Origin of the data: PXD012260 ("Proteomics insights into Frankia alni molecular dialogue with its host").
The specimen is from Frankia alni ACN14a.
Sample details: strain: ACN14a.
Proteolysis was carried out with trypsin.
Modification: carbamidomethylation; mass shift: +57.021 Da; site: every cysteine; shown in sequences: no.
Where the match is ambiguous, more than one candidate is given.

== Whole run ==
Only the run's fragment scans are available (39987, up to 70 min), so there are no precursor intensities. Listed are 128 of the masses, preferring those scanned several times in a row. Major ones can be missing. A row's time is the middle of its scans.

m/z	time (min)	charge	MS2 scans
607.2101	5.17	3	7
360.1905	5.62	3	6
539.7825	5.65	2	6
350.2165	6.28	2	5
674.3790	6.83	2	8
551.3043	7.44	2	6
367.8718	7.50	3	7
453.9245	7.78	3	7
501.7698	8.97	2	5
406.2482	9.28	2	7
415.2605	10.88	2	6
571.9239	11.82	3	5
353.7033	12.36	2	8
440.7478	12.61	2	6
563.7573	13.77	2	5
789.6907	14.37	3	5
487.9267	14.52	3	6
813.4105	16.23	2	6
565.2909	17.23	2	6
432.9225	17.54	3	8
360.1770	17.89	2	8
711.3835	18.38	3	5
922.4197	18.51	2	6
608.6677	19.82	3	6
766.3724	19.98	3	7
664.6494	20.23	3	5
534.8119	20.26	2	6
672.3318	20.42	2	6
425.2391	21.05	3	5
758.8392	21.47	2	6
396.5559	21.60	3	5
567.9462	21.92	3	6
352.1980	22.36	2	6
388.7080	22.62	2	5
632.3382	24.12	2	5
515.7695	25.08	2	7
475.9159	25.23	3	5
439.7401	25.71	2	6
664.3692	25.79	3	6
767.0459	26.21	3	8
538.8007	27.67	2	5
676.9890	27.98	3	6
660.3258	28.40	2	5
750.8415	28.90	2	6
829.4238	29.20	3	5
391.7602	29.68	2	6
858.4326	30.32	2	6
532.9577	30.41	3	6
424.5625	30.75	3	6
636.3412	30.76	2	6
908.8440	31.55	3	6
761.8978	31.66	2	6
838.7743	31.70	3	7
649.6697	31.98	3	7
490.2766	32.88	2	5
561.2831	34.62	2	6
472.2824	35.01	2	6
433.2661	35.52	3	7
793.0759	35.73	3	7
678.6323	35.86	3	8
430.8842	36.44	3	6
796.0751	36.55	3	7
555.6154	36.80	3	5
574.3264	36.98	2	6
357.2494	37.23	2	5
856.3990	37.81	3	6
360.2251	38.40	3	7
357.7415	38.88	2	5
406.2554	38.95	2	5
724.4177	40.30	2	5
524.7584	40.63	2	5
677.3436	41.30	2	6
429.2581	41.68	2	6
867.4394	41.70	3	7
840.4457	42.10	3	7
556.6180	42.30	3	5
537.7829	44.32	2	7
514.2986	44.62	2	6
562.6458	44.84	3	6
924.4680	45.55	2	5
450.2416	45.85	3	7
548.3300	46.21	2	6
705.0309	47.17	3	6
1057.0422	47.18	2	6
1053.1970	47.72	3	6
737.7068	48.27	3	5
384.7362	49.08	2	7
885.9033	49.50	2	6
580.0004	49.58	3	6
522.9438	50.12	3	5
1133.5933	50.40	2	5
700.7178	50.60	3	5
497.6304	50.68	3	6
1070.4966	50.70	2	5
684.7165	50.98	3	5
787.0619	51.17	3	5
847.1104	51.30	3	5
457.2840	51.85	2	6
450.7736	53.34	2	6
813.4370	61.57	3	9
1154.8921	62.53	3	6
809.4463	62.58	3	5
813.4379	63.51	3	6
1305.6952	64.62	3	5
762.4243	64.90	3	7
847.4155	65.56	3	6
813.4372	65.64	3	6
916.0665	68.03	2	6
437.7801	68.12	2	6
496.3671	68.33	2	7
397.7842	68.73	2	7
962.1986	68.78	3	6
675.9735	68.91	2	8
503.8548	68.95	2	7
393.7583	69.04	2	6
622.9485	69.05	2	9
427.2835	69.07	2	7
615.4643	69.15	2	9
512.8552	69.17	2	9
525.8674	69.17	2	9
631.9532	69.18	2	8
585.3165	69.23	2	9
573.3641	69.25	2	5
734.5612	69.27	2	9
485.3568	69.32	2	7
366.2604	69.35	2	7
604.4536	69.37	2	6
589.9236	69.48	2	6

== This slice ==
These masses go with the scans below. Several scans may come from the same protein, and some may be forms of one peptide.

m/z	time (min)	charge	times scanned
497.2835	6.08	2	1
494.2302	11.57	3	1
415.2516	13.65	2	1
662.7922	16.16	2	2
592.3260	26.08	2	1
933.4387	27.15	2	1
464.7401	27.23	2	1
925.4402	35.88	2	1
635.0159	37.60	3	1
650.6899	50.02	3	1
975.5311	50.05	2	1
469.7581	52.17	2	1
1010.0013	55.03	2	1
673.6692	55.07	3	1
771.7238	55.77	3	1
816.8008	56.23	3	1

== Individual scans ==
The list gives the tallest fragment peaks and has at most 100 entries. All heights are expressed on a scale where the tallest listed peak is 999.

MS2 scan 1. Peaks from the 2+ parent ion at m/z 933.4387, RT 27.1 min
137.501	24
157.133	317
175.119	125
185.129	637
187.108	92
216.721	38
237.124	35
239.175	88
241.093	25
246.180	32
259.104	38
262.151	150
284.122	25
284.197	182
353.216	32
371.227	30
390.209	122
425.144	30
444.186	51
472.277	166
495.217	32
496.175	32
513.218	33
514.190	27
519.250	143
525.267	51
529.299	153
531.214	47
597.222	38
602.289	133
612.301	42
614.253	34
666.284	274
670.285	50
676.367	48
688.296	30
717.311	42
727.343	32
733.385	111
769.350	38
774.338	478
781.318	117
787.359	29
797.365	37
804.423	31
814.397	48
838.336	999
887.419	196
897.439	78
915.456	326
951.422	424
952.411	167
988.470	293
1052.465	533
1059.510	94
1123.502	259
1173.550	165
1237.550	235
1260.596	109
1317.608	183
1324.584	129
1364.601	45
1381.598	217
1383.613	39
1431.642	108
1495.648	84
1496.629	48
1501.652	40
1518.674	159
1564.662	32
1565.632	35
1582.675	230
Matched peaks:
157.133 a2
175.119 y1
185.129 b2
187.108 VS internal
241.093 SNG-H2O internal
259.104 SNG internal
262.151 y2
284.197 b3
353.216 b4-H2O
371.227 b4
390.209 y3
519.250 y4
525.267 b6-NH3
602.289 y5-CH4SO
612.301 b7-NH3
666.284 y5
717.311 y6-CH4SO
774.338 y7-CH4SO
781.318 y6
814.397 b9
838.336 y7
887.419 y8-CH4SO
897.439 b10-H2O
915.456 b10
951.422 y8
988.470 y9-CH4SO
1052.465 y9
1059.510 y10-CH4SO
1123.502 y10
1173.550 y11-CH4SO
1237.550 y11
1317.608 y13-CH4SO
1324.584 y12
1381.598 y13
1431.642 y14-CH4SO
1495.648 y14
1518.674 y15-CH4SO
1564.662 y15-H2O
1565.632 y15-NH3
1582.675 y15
Shortlist:
- ALVSNGSNATIGDM[+15.9949]EQSR, near certain, 99%

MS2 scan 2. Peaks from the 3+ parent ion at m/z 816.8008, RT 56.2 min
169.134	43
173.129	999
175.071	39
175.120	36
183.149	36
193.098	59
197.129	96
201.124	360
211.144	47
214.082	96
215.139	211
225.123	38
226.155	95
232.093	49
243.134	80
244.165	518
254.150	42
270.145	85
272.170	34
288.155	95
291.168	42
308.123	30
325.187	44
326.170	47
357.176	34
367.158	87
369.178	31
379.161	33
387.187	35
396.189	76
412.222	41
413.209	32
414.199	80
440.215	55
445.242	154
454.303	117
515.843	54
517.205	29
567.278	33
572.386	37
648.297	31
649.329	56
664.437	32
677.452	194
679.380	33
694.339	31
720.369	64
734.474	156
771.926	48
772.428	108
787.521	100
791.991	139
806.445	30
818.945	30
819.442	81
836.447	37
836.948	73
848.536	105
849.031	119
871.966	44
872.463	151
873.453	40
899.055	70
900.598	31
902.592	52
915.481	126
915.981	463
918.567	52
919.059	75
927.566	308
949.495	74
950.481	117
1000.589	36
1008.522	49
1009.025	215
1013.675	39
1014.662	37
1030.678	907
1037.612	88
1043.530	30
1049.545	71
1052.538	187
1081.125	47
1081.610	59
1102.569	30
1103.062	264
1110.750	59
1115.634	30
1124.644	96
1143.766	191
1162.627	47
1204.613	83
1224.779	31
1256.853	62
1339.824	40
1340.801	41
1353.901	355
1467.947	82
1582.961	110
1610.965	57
Matched peaks:
173.129 a2
175.071 SS internal
183.149 PL-CO internal
197.129 TI-H2O internal
201.124 b2
211.144 PL internal
214.082 SSG-H2O internal
215.139 TI internal
226.155 y2-H2O
232.093 SSG internal
244.165 y2
270.145 b3-H2O
288.155 b3
308.123 SGY internal
325.187 NPL internal
357.176 b4-H2O
379.161 GYGT internal
387.187 GTID internal
414.199 b5-H2O
440.215 IDNP internal
454.303 y4
515.843 y9^2
572.386 y10^2
664.437 y6
677.452 y12^2
734.474 y13^2
791.991 y14^2
848.536 y15^2
849.031 y15^2+i
899.055 y16^2
918.567 y17-H2O^2
919.059 y17-NH3^2
927.566 y17^2
1000.589 y18-NH3^2
1030.678 y9
1037.612 y19^2
1081.125 y20^2
1115.634 y21-H2O^2
1124.644 y21^2
1143.766 y10
1256.853 y11
1353.901 y12
1467.947 y13
1582.961 y14
Shortlist:
- SISSGYGTIDNPLLPLRPLPLPK, near certain, 99%

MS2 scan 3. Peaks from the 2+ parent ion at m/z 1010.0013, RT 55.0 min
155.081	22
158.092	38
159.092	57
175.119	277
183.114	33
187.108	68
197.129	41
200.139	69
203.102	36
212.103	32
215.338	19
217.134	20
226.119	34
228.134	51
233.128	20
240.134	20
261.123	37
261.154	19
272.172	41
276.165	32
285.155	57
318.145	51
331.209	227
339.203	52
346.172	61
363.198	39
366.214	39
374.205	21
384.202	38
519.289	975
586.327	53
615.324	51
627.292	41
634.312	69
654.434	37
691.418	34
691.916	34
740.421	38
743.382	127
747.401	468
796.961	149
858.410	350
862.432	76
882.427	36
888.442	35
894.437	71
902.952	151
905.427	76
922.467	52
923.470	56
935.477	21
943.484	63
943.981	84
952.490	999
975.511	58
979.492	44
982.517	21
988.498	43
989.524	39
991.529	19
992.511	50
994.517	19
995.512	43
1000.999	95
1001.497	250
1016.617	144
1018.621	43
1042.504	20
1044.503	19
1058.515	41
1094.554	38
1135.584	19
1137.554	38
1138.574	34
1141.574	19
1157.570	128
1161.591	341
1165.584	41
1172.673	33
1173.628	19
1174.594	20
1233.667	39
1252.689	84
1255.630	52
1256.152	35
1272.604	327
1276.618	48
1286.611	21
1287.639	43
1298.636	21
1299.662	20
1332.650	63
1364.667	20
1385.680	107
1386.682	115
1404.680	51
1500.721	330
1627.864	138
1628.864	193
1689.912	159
Matched peaks:
158.092 y1-NH3
159.092 imm W
175.119 y1
187.108 a2
197.129 VP internal
276.165 y2
346.172 y3-NH3
363.198 y3
519.289 y5
615.324 b5
634.312 y6
743.382 b6
747.401 y7
858.410 b7
862.432 y8
894.437 y15-NH3^2
902.952 y15^2
943.484 y16-H2O^2
943.981 y16-NH3^2
952.490 y16^2
975.511 y9
1000.999 prec-H2O^2
1001.497 prec-NH3^2
1044.503 b8
1157.570 b9
1161.591 y10
1272.604 b10
1276.618 y11
1385.680 b11
1386.682 y12-H2O
1404.680 y12
1500.721 b12
Shortlist:
- DVPFRQDWIDIDGVSTR, near certain, 99%

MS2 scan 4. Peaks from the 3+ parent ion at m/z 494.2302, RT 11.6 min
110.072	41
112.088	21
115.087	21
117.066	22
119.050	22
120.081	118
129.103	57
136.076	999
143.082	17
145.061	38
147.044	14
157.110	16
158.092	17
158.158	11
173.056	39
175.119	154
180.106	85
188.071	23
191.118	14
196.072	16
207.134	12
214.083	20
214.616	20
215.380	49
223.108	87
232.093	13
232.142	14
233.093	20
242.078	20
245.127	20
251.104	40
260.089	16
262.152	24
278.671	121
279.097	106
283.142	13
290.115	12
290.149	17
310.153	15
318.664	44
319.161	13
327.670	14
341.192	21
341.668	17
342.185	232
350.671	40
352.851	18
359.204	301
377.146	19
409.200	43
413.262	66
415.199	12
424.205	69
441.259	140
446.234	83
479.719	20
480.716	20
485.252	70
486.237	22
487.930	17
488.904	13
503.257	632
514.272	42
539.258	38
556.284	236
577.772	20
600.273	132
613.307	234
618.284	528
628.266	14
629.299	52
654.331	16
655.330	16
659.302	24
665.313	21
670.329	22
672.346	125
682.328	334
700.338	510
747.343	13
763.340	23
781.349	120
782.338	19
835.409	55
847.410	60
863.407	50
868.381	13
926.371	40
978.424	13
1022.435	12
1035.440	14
Matched peaks:
112.088 imm R-NH3
117.066 GS-CO internal
136.076 imm Y
145.061 GS internal
157.110 y1-H2O
158.092 y1-NH3
173.056 DG internal
175.119 y1
180.106 y3^2
214.616 y4-H2O^2
223.108 SY-CO internal
233.093 SY-H2O internal
242.078 DGS-H2O internal
245.127 y2-NH3
251.104 SY internal
260.089 DGS internal
262.152 y2
279.097 YD internal
341.192 y3-H2O
341.668 b7-H2O^2
342.185 b3
350.671 b7^2
359.204 y3
413.262 a4
441.259 b4
446.234 y4
480.716 b9-H2O^2
485.252 y5-H2O
486.237 y5-NH3
503.257 y5
539.258 b5-NH3
556.284 b5
600.273 y6-H2O
613.307 b6
618.284 y6
672.346 a7
682.328 b7-H2O
700.338 b7
763.340 y7-H2O
781.349 y7
835.409 a8
863.407 b8
868.381 y8
978.424 b9
1035.440 b10
Shortlist:
- RGQVDGSYDGSPSR, near certain, 99%

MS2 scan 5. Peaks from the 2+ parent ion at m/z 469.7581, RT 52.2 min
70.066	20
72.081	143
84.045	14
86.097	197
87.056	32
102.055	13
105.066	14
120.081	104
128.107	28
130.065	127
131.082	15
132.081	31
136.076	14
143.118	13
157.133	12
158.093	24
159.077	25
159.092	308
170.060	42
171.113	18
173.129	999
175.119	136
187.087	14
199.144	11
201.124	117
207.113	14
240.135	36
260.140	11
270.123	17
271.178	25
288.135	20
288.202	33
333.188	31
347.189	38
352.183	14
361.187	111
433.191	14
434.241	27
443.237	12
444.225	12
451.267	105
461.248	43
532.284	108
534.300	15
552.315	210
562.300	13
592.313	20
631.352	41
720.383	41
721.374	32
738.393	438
Matched peaks:
86.097 imm L/I
136.076 imm Y
158.093 y1-NH3
159.092 imm W
173.129 a2
175.119 y1
201.124 b2
260.140 WT-CO internal
270.123 WT-H2O internal
271.178 y2-NH3
288.135 WT internal
288.202 y2
361.187 y5-NH3^2
434.241 y3-NH3
451.267 y3
461.248 prec-NH3^2
534.300 y4-H2O
552.315 y4
720.383 y5-H2O
721.374 y5-NH3
738.393 y5
Shortlist:
- SIWTYLR, near certain, 99%

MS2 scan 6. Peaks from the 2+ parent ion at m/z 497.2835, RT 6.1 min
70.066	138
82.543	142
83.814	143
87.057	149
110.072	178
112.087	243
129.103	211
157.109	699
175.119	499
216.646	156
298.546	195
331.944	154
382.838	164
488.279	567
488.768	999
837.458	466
Matched peaks: -
Shortlist: no peptide assigned

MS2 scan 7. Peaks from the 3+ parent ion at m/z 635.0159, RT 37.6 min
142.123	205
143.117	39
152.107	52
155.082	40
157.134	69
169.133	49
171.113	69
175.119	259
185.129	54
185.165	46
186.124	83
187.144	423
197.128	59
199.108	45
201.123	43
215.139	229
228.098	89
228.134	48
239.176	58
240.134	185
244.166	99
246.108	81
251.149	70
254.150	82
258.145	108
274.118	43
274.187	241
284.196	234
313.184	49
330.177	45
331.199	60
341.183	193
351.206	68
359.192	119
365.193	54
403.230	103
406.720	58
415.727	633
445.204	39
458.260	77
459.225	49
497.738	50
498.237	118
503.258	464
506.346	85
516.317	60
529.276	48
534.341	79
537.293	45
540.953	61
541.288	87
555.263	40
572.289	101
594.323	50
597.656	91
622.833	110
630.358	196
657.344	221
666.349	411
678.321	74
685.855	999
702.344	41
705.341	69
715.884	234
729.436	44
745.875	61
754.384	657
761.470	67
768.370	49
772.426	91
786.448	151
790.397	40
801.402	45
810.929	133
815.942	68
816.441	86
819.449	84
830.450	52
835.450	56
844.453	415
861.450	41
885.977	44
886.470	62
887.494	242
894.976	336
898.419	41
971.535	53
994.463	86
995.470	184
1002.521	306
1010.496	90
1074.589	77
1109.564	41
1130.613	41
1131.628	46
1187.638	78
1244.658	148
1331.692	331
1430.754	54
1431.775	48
Matched peaks:
175.119 y1
186.124 GK internal
187.144 a2
197.128 b2-H2O
201.123 SL internal
215.139 b2
228.098 TGS-H2O internal
228.134 NI internal
240.134 GSL-H2O internal
244.166 a3
246.108 TGS internal
254.150 b3-H2O
258.145 GSL internal
274.187 y2
330.177 SGGK internal
331.199 a4
341.183 b4-H2O
359.192 b4
403.230 y3
516.317 y4
594.323 y11^2
622.833 y12^2
630.358 y5
657.344 y13-H2O^2
666.349 y13^2
715.884 y14^2
772.426 b9
786.448 y7
815.942 y16^2
816.441 y16^2+i
835.450 y17-H2O^2
844.453 y17^2
885.977 y18-H2O^2
886.470 y18-NH3^2
887.494 y8
894.976 y18^2
1002.521 y9
1130.613 y10
1187.638 y11
1244.658 y12
1331.692 y13
1430.754 y14
Shortlist:
- ITGSLVSGGKDTGVNIEVR as its M+1 isotope, near certain, 99%

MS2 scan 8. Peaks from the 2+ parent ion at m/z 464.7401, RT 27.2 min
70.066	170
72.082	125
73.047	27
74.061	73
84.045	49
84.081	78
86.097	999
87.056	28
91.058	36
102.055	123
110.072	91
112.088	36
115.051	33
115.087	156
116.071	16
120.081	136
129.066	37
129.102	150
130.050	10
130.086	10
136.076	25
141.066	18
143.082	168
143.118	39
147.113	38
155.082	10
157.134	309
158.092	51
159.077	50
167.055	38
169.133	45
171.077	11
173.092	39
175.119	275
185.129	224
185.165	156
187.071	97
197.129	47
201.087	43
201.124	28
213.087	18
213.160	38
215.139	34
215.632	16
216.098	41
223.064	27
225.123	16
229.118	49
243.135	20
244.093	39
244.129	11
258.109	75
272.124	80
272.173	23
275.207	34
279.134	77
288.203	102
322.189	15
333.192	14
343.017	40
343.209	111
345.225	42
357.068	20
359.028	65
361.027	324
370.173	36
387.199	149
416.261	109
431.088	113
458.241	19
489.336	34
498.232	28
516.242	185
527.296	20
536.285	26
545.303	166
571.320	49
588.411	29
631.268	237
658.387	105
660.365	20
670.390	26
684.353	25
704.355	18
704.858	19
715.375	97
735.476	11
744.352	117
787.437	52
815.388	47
Matched peaks:
70.066 imm P
84.045 imm E-H2O
86.097 imm L/I
102.055 imm E
112.088 imm R-NH3
157.134 a2
158.092 y1-NH3
175.119 y1
185.129 b2
370.173 y3-NH3
387.199 y3
498.232 y4-H2O
516.242 y4
631.268 y5
744.352 y6
815.388 y7
Shortlist:
- LAIDEPDR, near certain, 99%

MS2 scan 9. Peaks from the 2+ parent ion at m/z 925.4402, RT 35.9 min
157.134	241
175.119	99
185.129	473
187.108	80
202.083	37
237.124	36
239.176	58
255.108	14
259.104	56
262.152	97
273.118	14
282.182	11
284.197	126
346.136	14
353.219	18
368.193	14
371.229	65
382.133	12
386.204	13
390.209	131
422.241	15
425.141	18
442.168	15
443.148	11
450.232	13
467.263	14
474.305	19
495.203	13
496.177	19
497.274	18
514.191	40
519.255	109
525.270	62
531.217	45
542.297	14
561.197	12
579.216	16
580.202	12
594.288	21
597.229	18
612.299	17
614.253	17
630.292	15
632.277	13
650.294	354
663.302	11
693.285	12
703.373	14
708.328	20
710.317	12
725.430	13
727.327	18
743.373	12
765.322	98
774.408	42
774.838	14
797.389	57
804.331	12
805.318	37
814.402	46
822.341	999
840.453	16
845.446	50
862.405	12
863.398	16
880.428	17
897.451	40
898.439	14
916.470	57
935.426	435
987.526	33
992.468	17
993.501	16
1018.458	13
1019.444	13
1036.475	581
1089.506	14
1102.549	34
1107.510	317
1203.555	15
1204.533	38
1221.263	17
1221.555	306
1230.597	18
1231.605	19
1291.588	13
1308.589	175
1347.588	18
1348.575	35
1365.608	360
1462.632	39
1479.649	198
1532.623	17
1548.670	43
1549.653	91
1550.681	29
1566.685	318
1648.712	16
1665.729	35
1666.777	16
Compared with scan 1, the neutral mass is about 16.00 Da lighter. Recurring here: that scan's b2, b3, b4, b9, y1, y2, y3 and y4. Shifted by that mass: that scan's y5 to 650.294, y6 to 765.322, y7 to 822.341, y8 to 935.426, y9 to 1036.475.
Matched peaks:
157.134 a2
175.119 y1
185.129 b2
187.108 VS internal
202.083 SN internal
255.108 SNA-H2O internal
259.104 SNG internal
262.152 y2
273.118 SNA internal
284.197 b3
346.136 SNGS internal
353.219 b4-H2O
371.229 b4
390.209 y3
467.263 b5-H2O
519.255 y4
525.270 b6-NH3
542.297 b6
612.299 b7-NH3
632.277 y5-H2O
650.294 y5
743.373 b8
765.322 y6
774.838 y15-H2O^2
797.389 b9-NH3
804.331 y7-H2O
805.318 y7-NH3
814.402 b9
822.341 y7
897.451 b10-H2O
935.426 y8
1018.458 y9-H2O
1019.444 y9-NH3
1036.475 y9
1089.506 y10-H2O
1107.510 y10
1203.555 y11-H2O
1204.533 y11-NH3
1221.555 y11
1308.589 y12
1347.588 y13-H2O
1348.575 y13-NH3
1365.608 y13
1462.632 y14-NH3
1479.649 y14
1548.670 y15-H2O
1549.653 y15-NH3
1566.685 y15
1648.712 y16-NH3
Shortlist:
- ALVSNGSNATIGDMEQSR, near certain, 99%

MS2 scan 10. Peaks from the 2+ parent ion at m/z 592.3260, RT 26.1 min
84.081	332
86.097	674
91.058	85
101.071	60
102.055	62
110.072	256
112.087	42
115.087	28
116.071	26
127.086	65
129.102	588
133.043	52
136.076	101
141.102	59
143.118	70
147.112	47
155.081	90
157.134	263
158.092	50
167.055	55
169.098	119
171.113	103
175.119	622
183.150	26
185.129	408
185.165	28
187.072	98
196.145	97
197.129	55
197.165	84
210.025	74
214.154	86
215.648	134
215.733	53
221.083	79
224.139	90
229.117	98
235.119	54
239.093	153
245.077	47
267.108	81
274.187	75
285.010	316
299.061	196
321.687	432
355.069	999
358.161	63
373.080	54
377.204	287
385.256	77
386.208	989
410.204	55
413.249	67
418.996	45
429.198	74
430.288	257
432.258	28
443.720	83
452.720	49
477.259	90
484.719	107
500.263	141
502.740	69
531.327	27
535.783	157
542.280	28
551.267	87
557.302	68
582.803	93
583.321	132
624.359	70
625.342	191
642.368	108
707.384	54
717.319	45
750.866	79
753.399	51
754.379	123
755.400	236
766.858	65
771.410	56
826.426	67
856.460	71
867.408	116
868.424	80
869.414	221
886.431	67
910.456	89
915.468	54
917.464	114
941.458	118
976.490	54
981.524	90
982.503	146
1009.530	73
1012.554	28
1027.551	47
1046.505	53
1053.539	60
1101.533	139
Against scan 8, the neutral mass is about 255.17 Da heavier. Recurring here: scan 8's b2 and y1. Shifted by that mass: scan 8's y3 to 642.368 (y5 here), y4 to 771.410 (y6 here), y5 to 886.431 (y7 here).
Matched peaks:
86.097 imm L/I
102.055 imm E
112.087 imm R-NH3
157.134 a2
158.092 y1-NH3
175.119 y1
185.129 b2
229.117 ID internal
245.077 DE internal
274.187 y2
321.687 y5^2
358.161 IDE internal
377.204 y6-H2O^2
386.208 y6^2
429.198 AIDE internal
430.288 y3
443.720 y7^2
500.263 y8^2
535.783 y9^2
542.280 b5
583.321 prec-H2O^2
624.359 y5-H2O
625.342 y5-NH3
642.368 y5
753.399 y6-H2O
754.379 y6-NH3
771.410 y6
868.424 y7-H2O
869.414 y7-NH3
886.431 y7
910.456 b8
982.503 y8-NH3
1009.530 b9
1053.539 y9-NH3
Shortlist:
- LAIDEPDRVR, near certain, 99%

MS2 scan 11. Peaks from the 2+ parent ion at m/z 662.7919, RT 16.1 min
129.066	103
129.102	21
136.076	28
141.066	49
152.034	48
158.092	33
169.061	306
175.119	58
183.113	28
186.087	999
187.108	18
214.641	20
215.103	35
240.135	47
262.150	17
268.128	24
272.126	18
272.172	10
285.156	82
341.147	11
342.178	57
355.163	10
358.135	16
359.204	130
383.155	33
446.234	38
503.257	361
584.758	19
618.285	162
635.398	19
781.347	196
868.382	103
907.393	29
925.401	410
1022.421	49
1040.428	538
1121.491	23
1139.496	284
Relative to scan 4, the neutral mass is about 156.10 Da lighter. The peaks in common include that scan's y1, y2, y3, y4, y5, y6, y7 and y8. Shifted by that mass: scan 4's b3 to 186.087 (b2 here), b4 to 285.156 (b3 here).
Matched peaks:
136.076 imm Y
158.092 a2
169.061 b2-NH3
175.119 y1
186.087 b2
187.108 VD-CO internal
215.103 VD internal
262.150 y2
268.128 b3-NH3
272.126 VDG internal
285.156 b3
342.178 y3-NH3
359.204 y3
383.155 b4-NH3
446.234 y4
503.257 y5
618.285 y6
781.347 y7
868.382 y8
907.393 y9-H2O
925.401 y9
1022.421 y10-H2O
1040.428 y10
1121.491 y11-H2O
1139.496 y11
Shortlist:
- GQVDGSYDGSPSR, near certain, 99%

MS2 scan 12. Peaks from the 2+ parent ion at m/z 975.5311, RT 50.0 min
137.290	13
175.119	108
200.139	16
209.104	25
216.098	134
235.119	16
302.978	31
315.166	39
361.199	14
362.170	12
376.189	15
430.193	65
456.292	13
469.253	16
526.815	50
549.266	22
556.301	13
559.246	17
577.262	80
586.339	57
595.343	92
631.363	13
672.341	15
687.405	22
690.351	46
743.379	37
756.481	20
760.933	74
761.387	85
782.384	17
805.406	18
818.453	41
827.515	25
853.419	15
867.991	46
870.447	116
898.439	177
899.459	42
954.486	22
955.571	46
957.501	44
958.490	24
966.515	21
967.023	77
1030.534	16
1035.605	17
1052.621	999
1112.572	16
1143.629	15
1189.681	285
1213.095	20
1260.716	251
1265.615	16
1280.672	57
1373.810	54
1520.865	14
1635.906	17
Matched peaks:
175.119 y1
209.104 AH internal
216.098 b2
235.119 HP internal
315.166 b3
362.170 VDF internal
376.189 DFL internal
430.193 b4
469.253 FLAH internal
526.815 y10^2
549.266 a5
559.246 b5-H2O
577.262 b5
595.343 y11^2
672.341 b6-H2O
687.405 y13^2
690.351 b6
743.379 b7-H2O
756.481 y7
760.933 y14^2
761.387 b7
818.453 y15^2
827.515 y8
867.991 y16^2
870.447 a8
898.439 b8
955.571 y9
966.515 prec-H2O^2
967.023 prec-NH3^2
1035.605 y10-NH3
1052.621 y10
1189.681 y11
1260.716 y12
1265.615 b12
1373.810 y13
1520.865 y14
1635.906 y15
Shortlist:
- SQVDFLAHPQAANGLIIR, near certain, 99%

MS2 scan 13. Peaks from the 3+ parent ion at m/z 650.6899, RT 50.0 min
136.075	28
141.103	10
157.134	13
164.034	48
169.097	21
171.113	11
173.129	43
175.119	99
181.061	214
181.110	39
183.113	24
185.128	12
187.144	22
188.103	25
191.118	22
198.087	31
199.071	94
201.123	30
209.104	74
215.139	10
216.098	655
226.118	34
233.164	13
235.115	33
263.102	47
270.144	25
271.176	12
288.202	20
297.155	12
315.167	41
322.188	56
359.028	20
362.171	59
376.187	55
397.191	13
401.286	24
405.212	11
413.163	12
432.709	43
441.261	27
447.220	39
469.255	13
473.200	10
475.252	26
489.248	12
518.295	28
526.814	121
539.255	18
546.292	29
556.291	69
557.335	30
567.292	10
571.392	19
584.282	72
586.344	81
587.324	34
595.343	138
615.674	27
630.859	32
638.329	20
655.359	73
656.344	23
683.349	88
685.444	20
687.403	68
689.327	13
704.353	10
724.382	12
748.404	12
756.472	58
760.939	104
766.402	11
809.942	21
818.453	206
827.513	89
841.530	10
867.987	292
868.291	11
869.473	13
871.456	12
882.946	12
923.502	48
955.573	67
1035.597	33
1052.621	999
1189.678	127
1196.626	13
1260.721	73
The same neutral mass as scan 12, at another charge and at about the same time. The peaks in common include that scan's y10^2, y11, y11^2, y12, y13^2, y14^2, y15^2 and y16^2.
Matched peaks:
157.134 LA-CO internal
171.113 GL internal
175.119 y1
181.110 AH-CO internal
185.128 LA internal
188.103 a2
198.087 b2-H2O
199.071 b2-NH3
209.104 AH internal
216.098 b2
226.118 PQ internal
263.102 DF internal
271.176 y2-NH3
288.202 y2
297.155 b3-H2O
315.167 b3
322.188 LAH internal
362.171 VDF internal
376.187 DFL internal
401.286 y3
413.163 b4-NH3
447.220 DFLA internal
469.255 FLAH internal
475.252 VDFL internal
489.248 b9-H2O^2
526.814 y10^2
539.255 PQAANG internal
571.392 y5
595.343 y11^2
630.859 y12^2
687.403 y13^2
756.472 y7
760.939 y14^2
809.942 y15-NH3^2
818.453 y15^2
827.513 y8
867.987 y16^2
923.502 y17-NH3^2
955.573 y9
1035.597 y10-NH3
1052.621 y10
1189.678 y11
1260.721 y12
Shortlist:
- SQVDFLAHPQAANGLIIR, near certain, 99%

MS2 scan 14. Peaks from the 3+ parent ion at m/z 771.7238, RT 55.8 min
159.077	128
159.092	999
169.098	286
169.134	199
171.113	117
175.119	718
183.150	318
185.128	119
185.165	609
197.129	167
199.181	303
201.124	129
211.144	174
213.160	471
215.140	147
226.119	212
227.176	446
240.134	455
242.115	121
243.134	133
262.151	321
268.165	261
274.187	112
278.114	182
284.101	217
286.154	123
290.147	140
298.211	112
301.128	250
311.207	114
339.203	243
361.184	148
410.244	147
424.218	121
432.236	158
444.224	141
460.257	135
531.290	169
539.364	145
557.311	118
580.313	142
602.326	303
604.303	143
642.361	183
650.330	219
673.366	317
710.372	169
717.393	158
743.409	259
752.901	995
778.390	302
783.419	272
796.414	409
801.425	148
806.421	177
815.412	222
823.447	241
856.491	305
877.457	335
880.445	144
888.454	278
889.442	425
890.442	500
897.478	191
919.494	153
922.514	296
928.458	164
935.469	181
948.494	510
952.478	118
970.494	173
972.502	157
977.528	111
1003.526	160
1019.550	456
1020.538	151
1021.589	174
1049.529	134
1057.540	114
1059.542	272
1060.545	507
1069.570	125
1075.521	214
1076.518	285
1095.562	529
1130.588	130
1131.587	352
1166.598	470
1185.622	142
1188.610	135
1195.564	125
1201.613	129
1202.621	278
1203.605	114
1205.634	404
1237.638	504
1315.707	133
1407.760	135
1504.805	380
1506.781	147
Matched peaks:
159.077 b2
159.092 imm W
175.119 y1
240.134 b3-H2O
242.115 SPG internal
268.165 PGL internal
290.147 y2
339.203 PGLA internal
361.184 AAFA internal
444.224 b4
557.311 PGLAAF internal
650.330 y5
752.901 y14^2
778.390 y6
796.414 y15^2
877.457 y7
948.494 y8
1075.521 b10
1076.518 b10+i
1095.562 y9
1166.598 y10
1237.638 y11
1504.805 y14
Shortlist:
- ASVWNYSPGLAAFAVQTMKDR as its M+1 isotope, near certain, 98%

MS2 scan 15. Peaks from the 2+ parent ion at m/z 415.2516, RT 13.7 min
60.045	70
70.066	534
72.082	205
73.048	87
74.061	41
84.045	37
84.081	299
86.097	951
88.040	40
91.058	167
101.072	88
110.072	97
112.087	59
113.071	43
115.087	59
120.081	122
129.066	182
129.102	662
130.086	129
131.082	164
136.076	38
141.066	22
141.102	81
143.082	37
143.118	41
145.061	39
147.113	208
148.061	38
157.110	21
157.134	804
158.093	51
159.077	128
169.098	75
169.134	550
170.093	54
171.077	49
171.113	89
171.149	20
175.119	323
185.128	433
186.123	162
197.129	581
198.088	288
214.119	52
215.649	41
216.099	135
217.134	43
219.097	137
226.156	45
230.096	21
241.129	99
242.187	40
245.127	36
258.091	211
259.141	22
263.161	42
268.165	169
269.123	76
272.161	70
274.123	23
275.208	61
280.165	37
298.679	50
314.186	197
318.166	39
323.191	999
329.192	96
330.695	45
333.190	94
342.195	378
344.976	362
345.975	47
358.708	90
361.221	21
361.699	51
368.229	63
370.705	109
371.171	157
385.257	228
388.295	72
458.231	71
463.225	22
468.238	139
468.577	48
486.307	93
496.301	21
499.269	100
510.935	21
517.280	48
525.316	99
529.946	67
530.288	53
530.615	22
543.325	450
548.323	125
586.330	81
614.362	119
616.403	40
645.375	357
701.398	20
Matched peaks:
70.066 imm P
84.081 imm K-NH3
86.097 imm L/I
129.102 y1-H2O
130.086 y1-NH3
147.113 y1
157.134 a2
185.128 b2
275.208 y2
323.191 y5^2
333.190 b6-H2O^2
342.195 b6^2
358.708 y6^2
388.295 y3
499.269 PCLK internal
548.323 y4
645.375 y5
Shortlist:
- LAPCLKK, near certain, 99%
Further peaks fit a co-eluting peptide: AGSAGTPLR [z=2] - b2 129.066, y1 175.119, b3 216.099, y3 385.257, y4 486.307, y5 543.325, y6 614.362, y7 701.398

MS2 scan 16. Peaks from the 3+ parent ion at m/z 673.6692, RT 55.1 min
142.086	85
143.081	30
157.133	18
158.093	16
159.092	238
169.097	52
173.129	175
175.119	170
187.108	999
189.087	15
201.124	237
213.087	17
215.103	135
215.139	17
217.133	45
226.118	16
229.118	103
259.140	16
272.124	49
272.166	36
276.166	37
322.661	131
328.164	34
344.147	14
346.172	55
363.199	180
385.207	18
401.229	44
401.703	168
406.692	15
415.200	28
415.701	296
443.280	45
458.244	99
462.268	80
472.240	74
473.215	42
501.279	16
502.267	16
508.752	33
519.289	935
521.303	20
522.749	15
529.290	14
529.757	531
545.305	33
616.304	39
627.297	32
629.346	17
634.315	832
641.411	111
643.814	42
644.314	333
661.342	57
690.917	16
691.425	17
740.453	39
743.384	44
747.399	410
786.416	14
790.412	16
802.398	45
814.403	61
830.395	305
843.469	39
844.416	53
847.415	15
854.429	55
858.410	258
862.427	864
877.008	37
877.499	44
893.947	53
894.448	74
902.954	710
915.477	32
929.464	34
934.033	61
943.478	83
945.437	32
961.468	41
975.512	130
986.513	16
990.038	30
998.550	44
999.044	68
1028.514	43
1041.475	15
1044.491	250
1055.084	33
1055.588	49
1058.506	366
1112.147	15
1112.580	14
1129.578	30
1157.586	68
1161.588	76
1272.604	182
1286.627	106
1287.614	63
Same neutral mass as scan 3, at another charge and at about the same time. Shared peaks include scan 3's y3, y5, y6, y7, y8, y9, y10 and y15^2.
Matched peaks:
158.093 y1-NH3
159.092 imm W
175.119 y1
187.108 a2
189.087 ST internal
201.124 ID-CO internal
215.103 b2
229.118 ID internal
259.140 y2-NH3
272.124 DGV internal
276.166 y2
344.147 DID internal
346.172 y3-NH3
363.199 y3
385.207 IDGV internal
401.229 PFR internal
415.200 DWI internal
462.268 y4
501.279 y5-H2O
502.267 y5-NH3
519.289 y5
522.749 b8^2
529.290 PFRQ internal
616.304 y6-H2O
634.315 y6
644.314 PFRQD internal
743.384 b6
747.399 y7
830.395 PFRQDW internal
844.416 y8-H2O
854.429 y14^2
858.410 b7
862.427 y8
893.947 y15-H2O^2
894.448 y15-NH3^2
902.954 y15^2
943.478 y16-H2O^2
975.512 y9
1044.491 b8
1161.588 y10
1272.604 b10
Shortlist:
- DVPFRQDWIDIDGVSTR, near certain, 99%

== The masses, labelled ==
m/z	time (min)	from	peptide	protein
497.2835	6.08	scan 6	not assigned	-
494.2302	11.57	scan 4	RGQVDGSYDGSPSR	Uncharacterized protein (Q0RHM7)
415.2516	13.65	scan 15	LAPCLKK	Uncharacterized protein (Q0RHM7)
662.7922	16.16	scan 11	GQVDGSYDGSPSR	Uncharacterized protein (Q0RHM7)
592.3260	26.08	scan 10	LAIDEPDRVR	Hydrolase (Q0RKA6)
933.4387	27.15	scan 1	ALVSNGSNATIGDM[+15.9949]EQSR	Uncharacterized protein (Q0RHM7)
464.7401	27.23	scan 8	LAIDEPDR	Hydrolase (Q0RKA6)
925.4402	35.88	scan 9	ALVSNGSNATIGDMEQSR	Uncharacterized protein (Q0RHM7)
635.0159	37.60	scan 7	ITGSLVSGGKDTGVNIEVR as its M+1 isotope	Uncharacterized protein (Q0RHM7)
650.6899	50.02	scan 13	SQVDFLAHPQAANGLIIR	Uncharacterized protein (Q0RHM7)
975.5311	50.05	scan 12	SQVDFLAHPQAANGLIIR	Uncharacterized protein (Q0RHM7)
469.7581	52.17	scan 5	SIWTYLR	Hydrolase (Q0RKA6)
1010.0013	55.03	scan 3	DVPFRQDWIDIDGVSTR	Hydrolase (Q0RKA6)
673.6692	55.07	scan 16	DVPFRQDWIDIDGVSTR	Hydrolase (Q0RKA6)
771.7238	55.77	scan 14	ASVWNYSPGLAAFAVQTMKDR as its M+1 isotope	Uncharacterized protein (Q0RHM7)
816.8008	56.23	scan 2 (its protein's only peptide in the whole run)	SISSGYGTIDNPLLPLRPLPLPK	Uncharacterized protein (Q0RJL2) (rests on one peptide)

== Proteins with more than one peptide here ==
- Scans 1, 4, 7, 9, 11, 12, 13, 14 and 15: 7 peptides of Uncharacterized protein (FRAAL4357, Q0RHM7). These scans cover residues 95-113, 210-223, 283-289, 297-314 and 321-359 of its 400 residues.
- Scans 3, 5, 8, 10 and 16: 4 peptides of Hydrolase (FRAAL3408, Q0RKA6). These scans cover residues 9-32 and 124-133 of its 297 residues.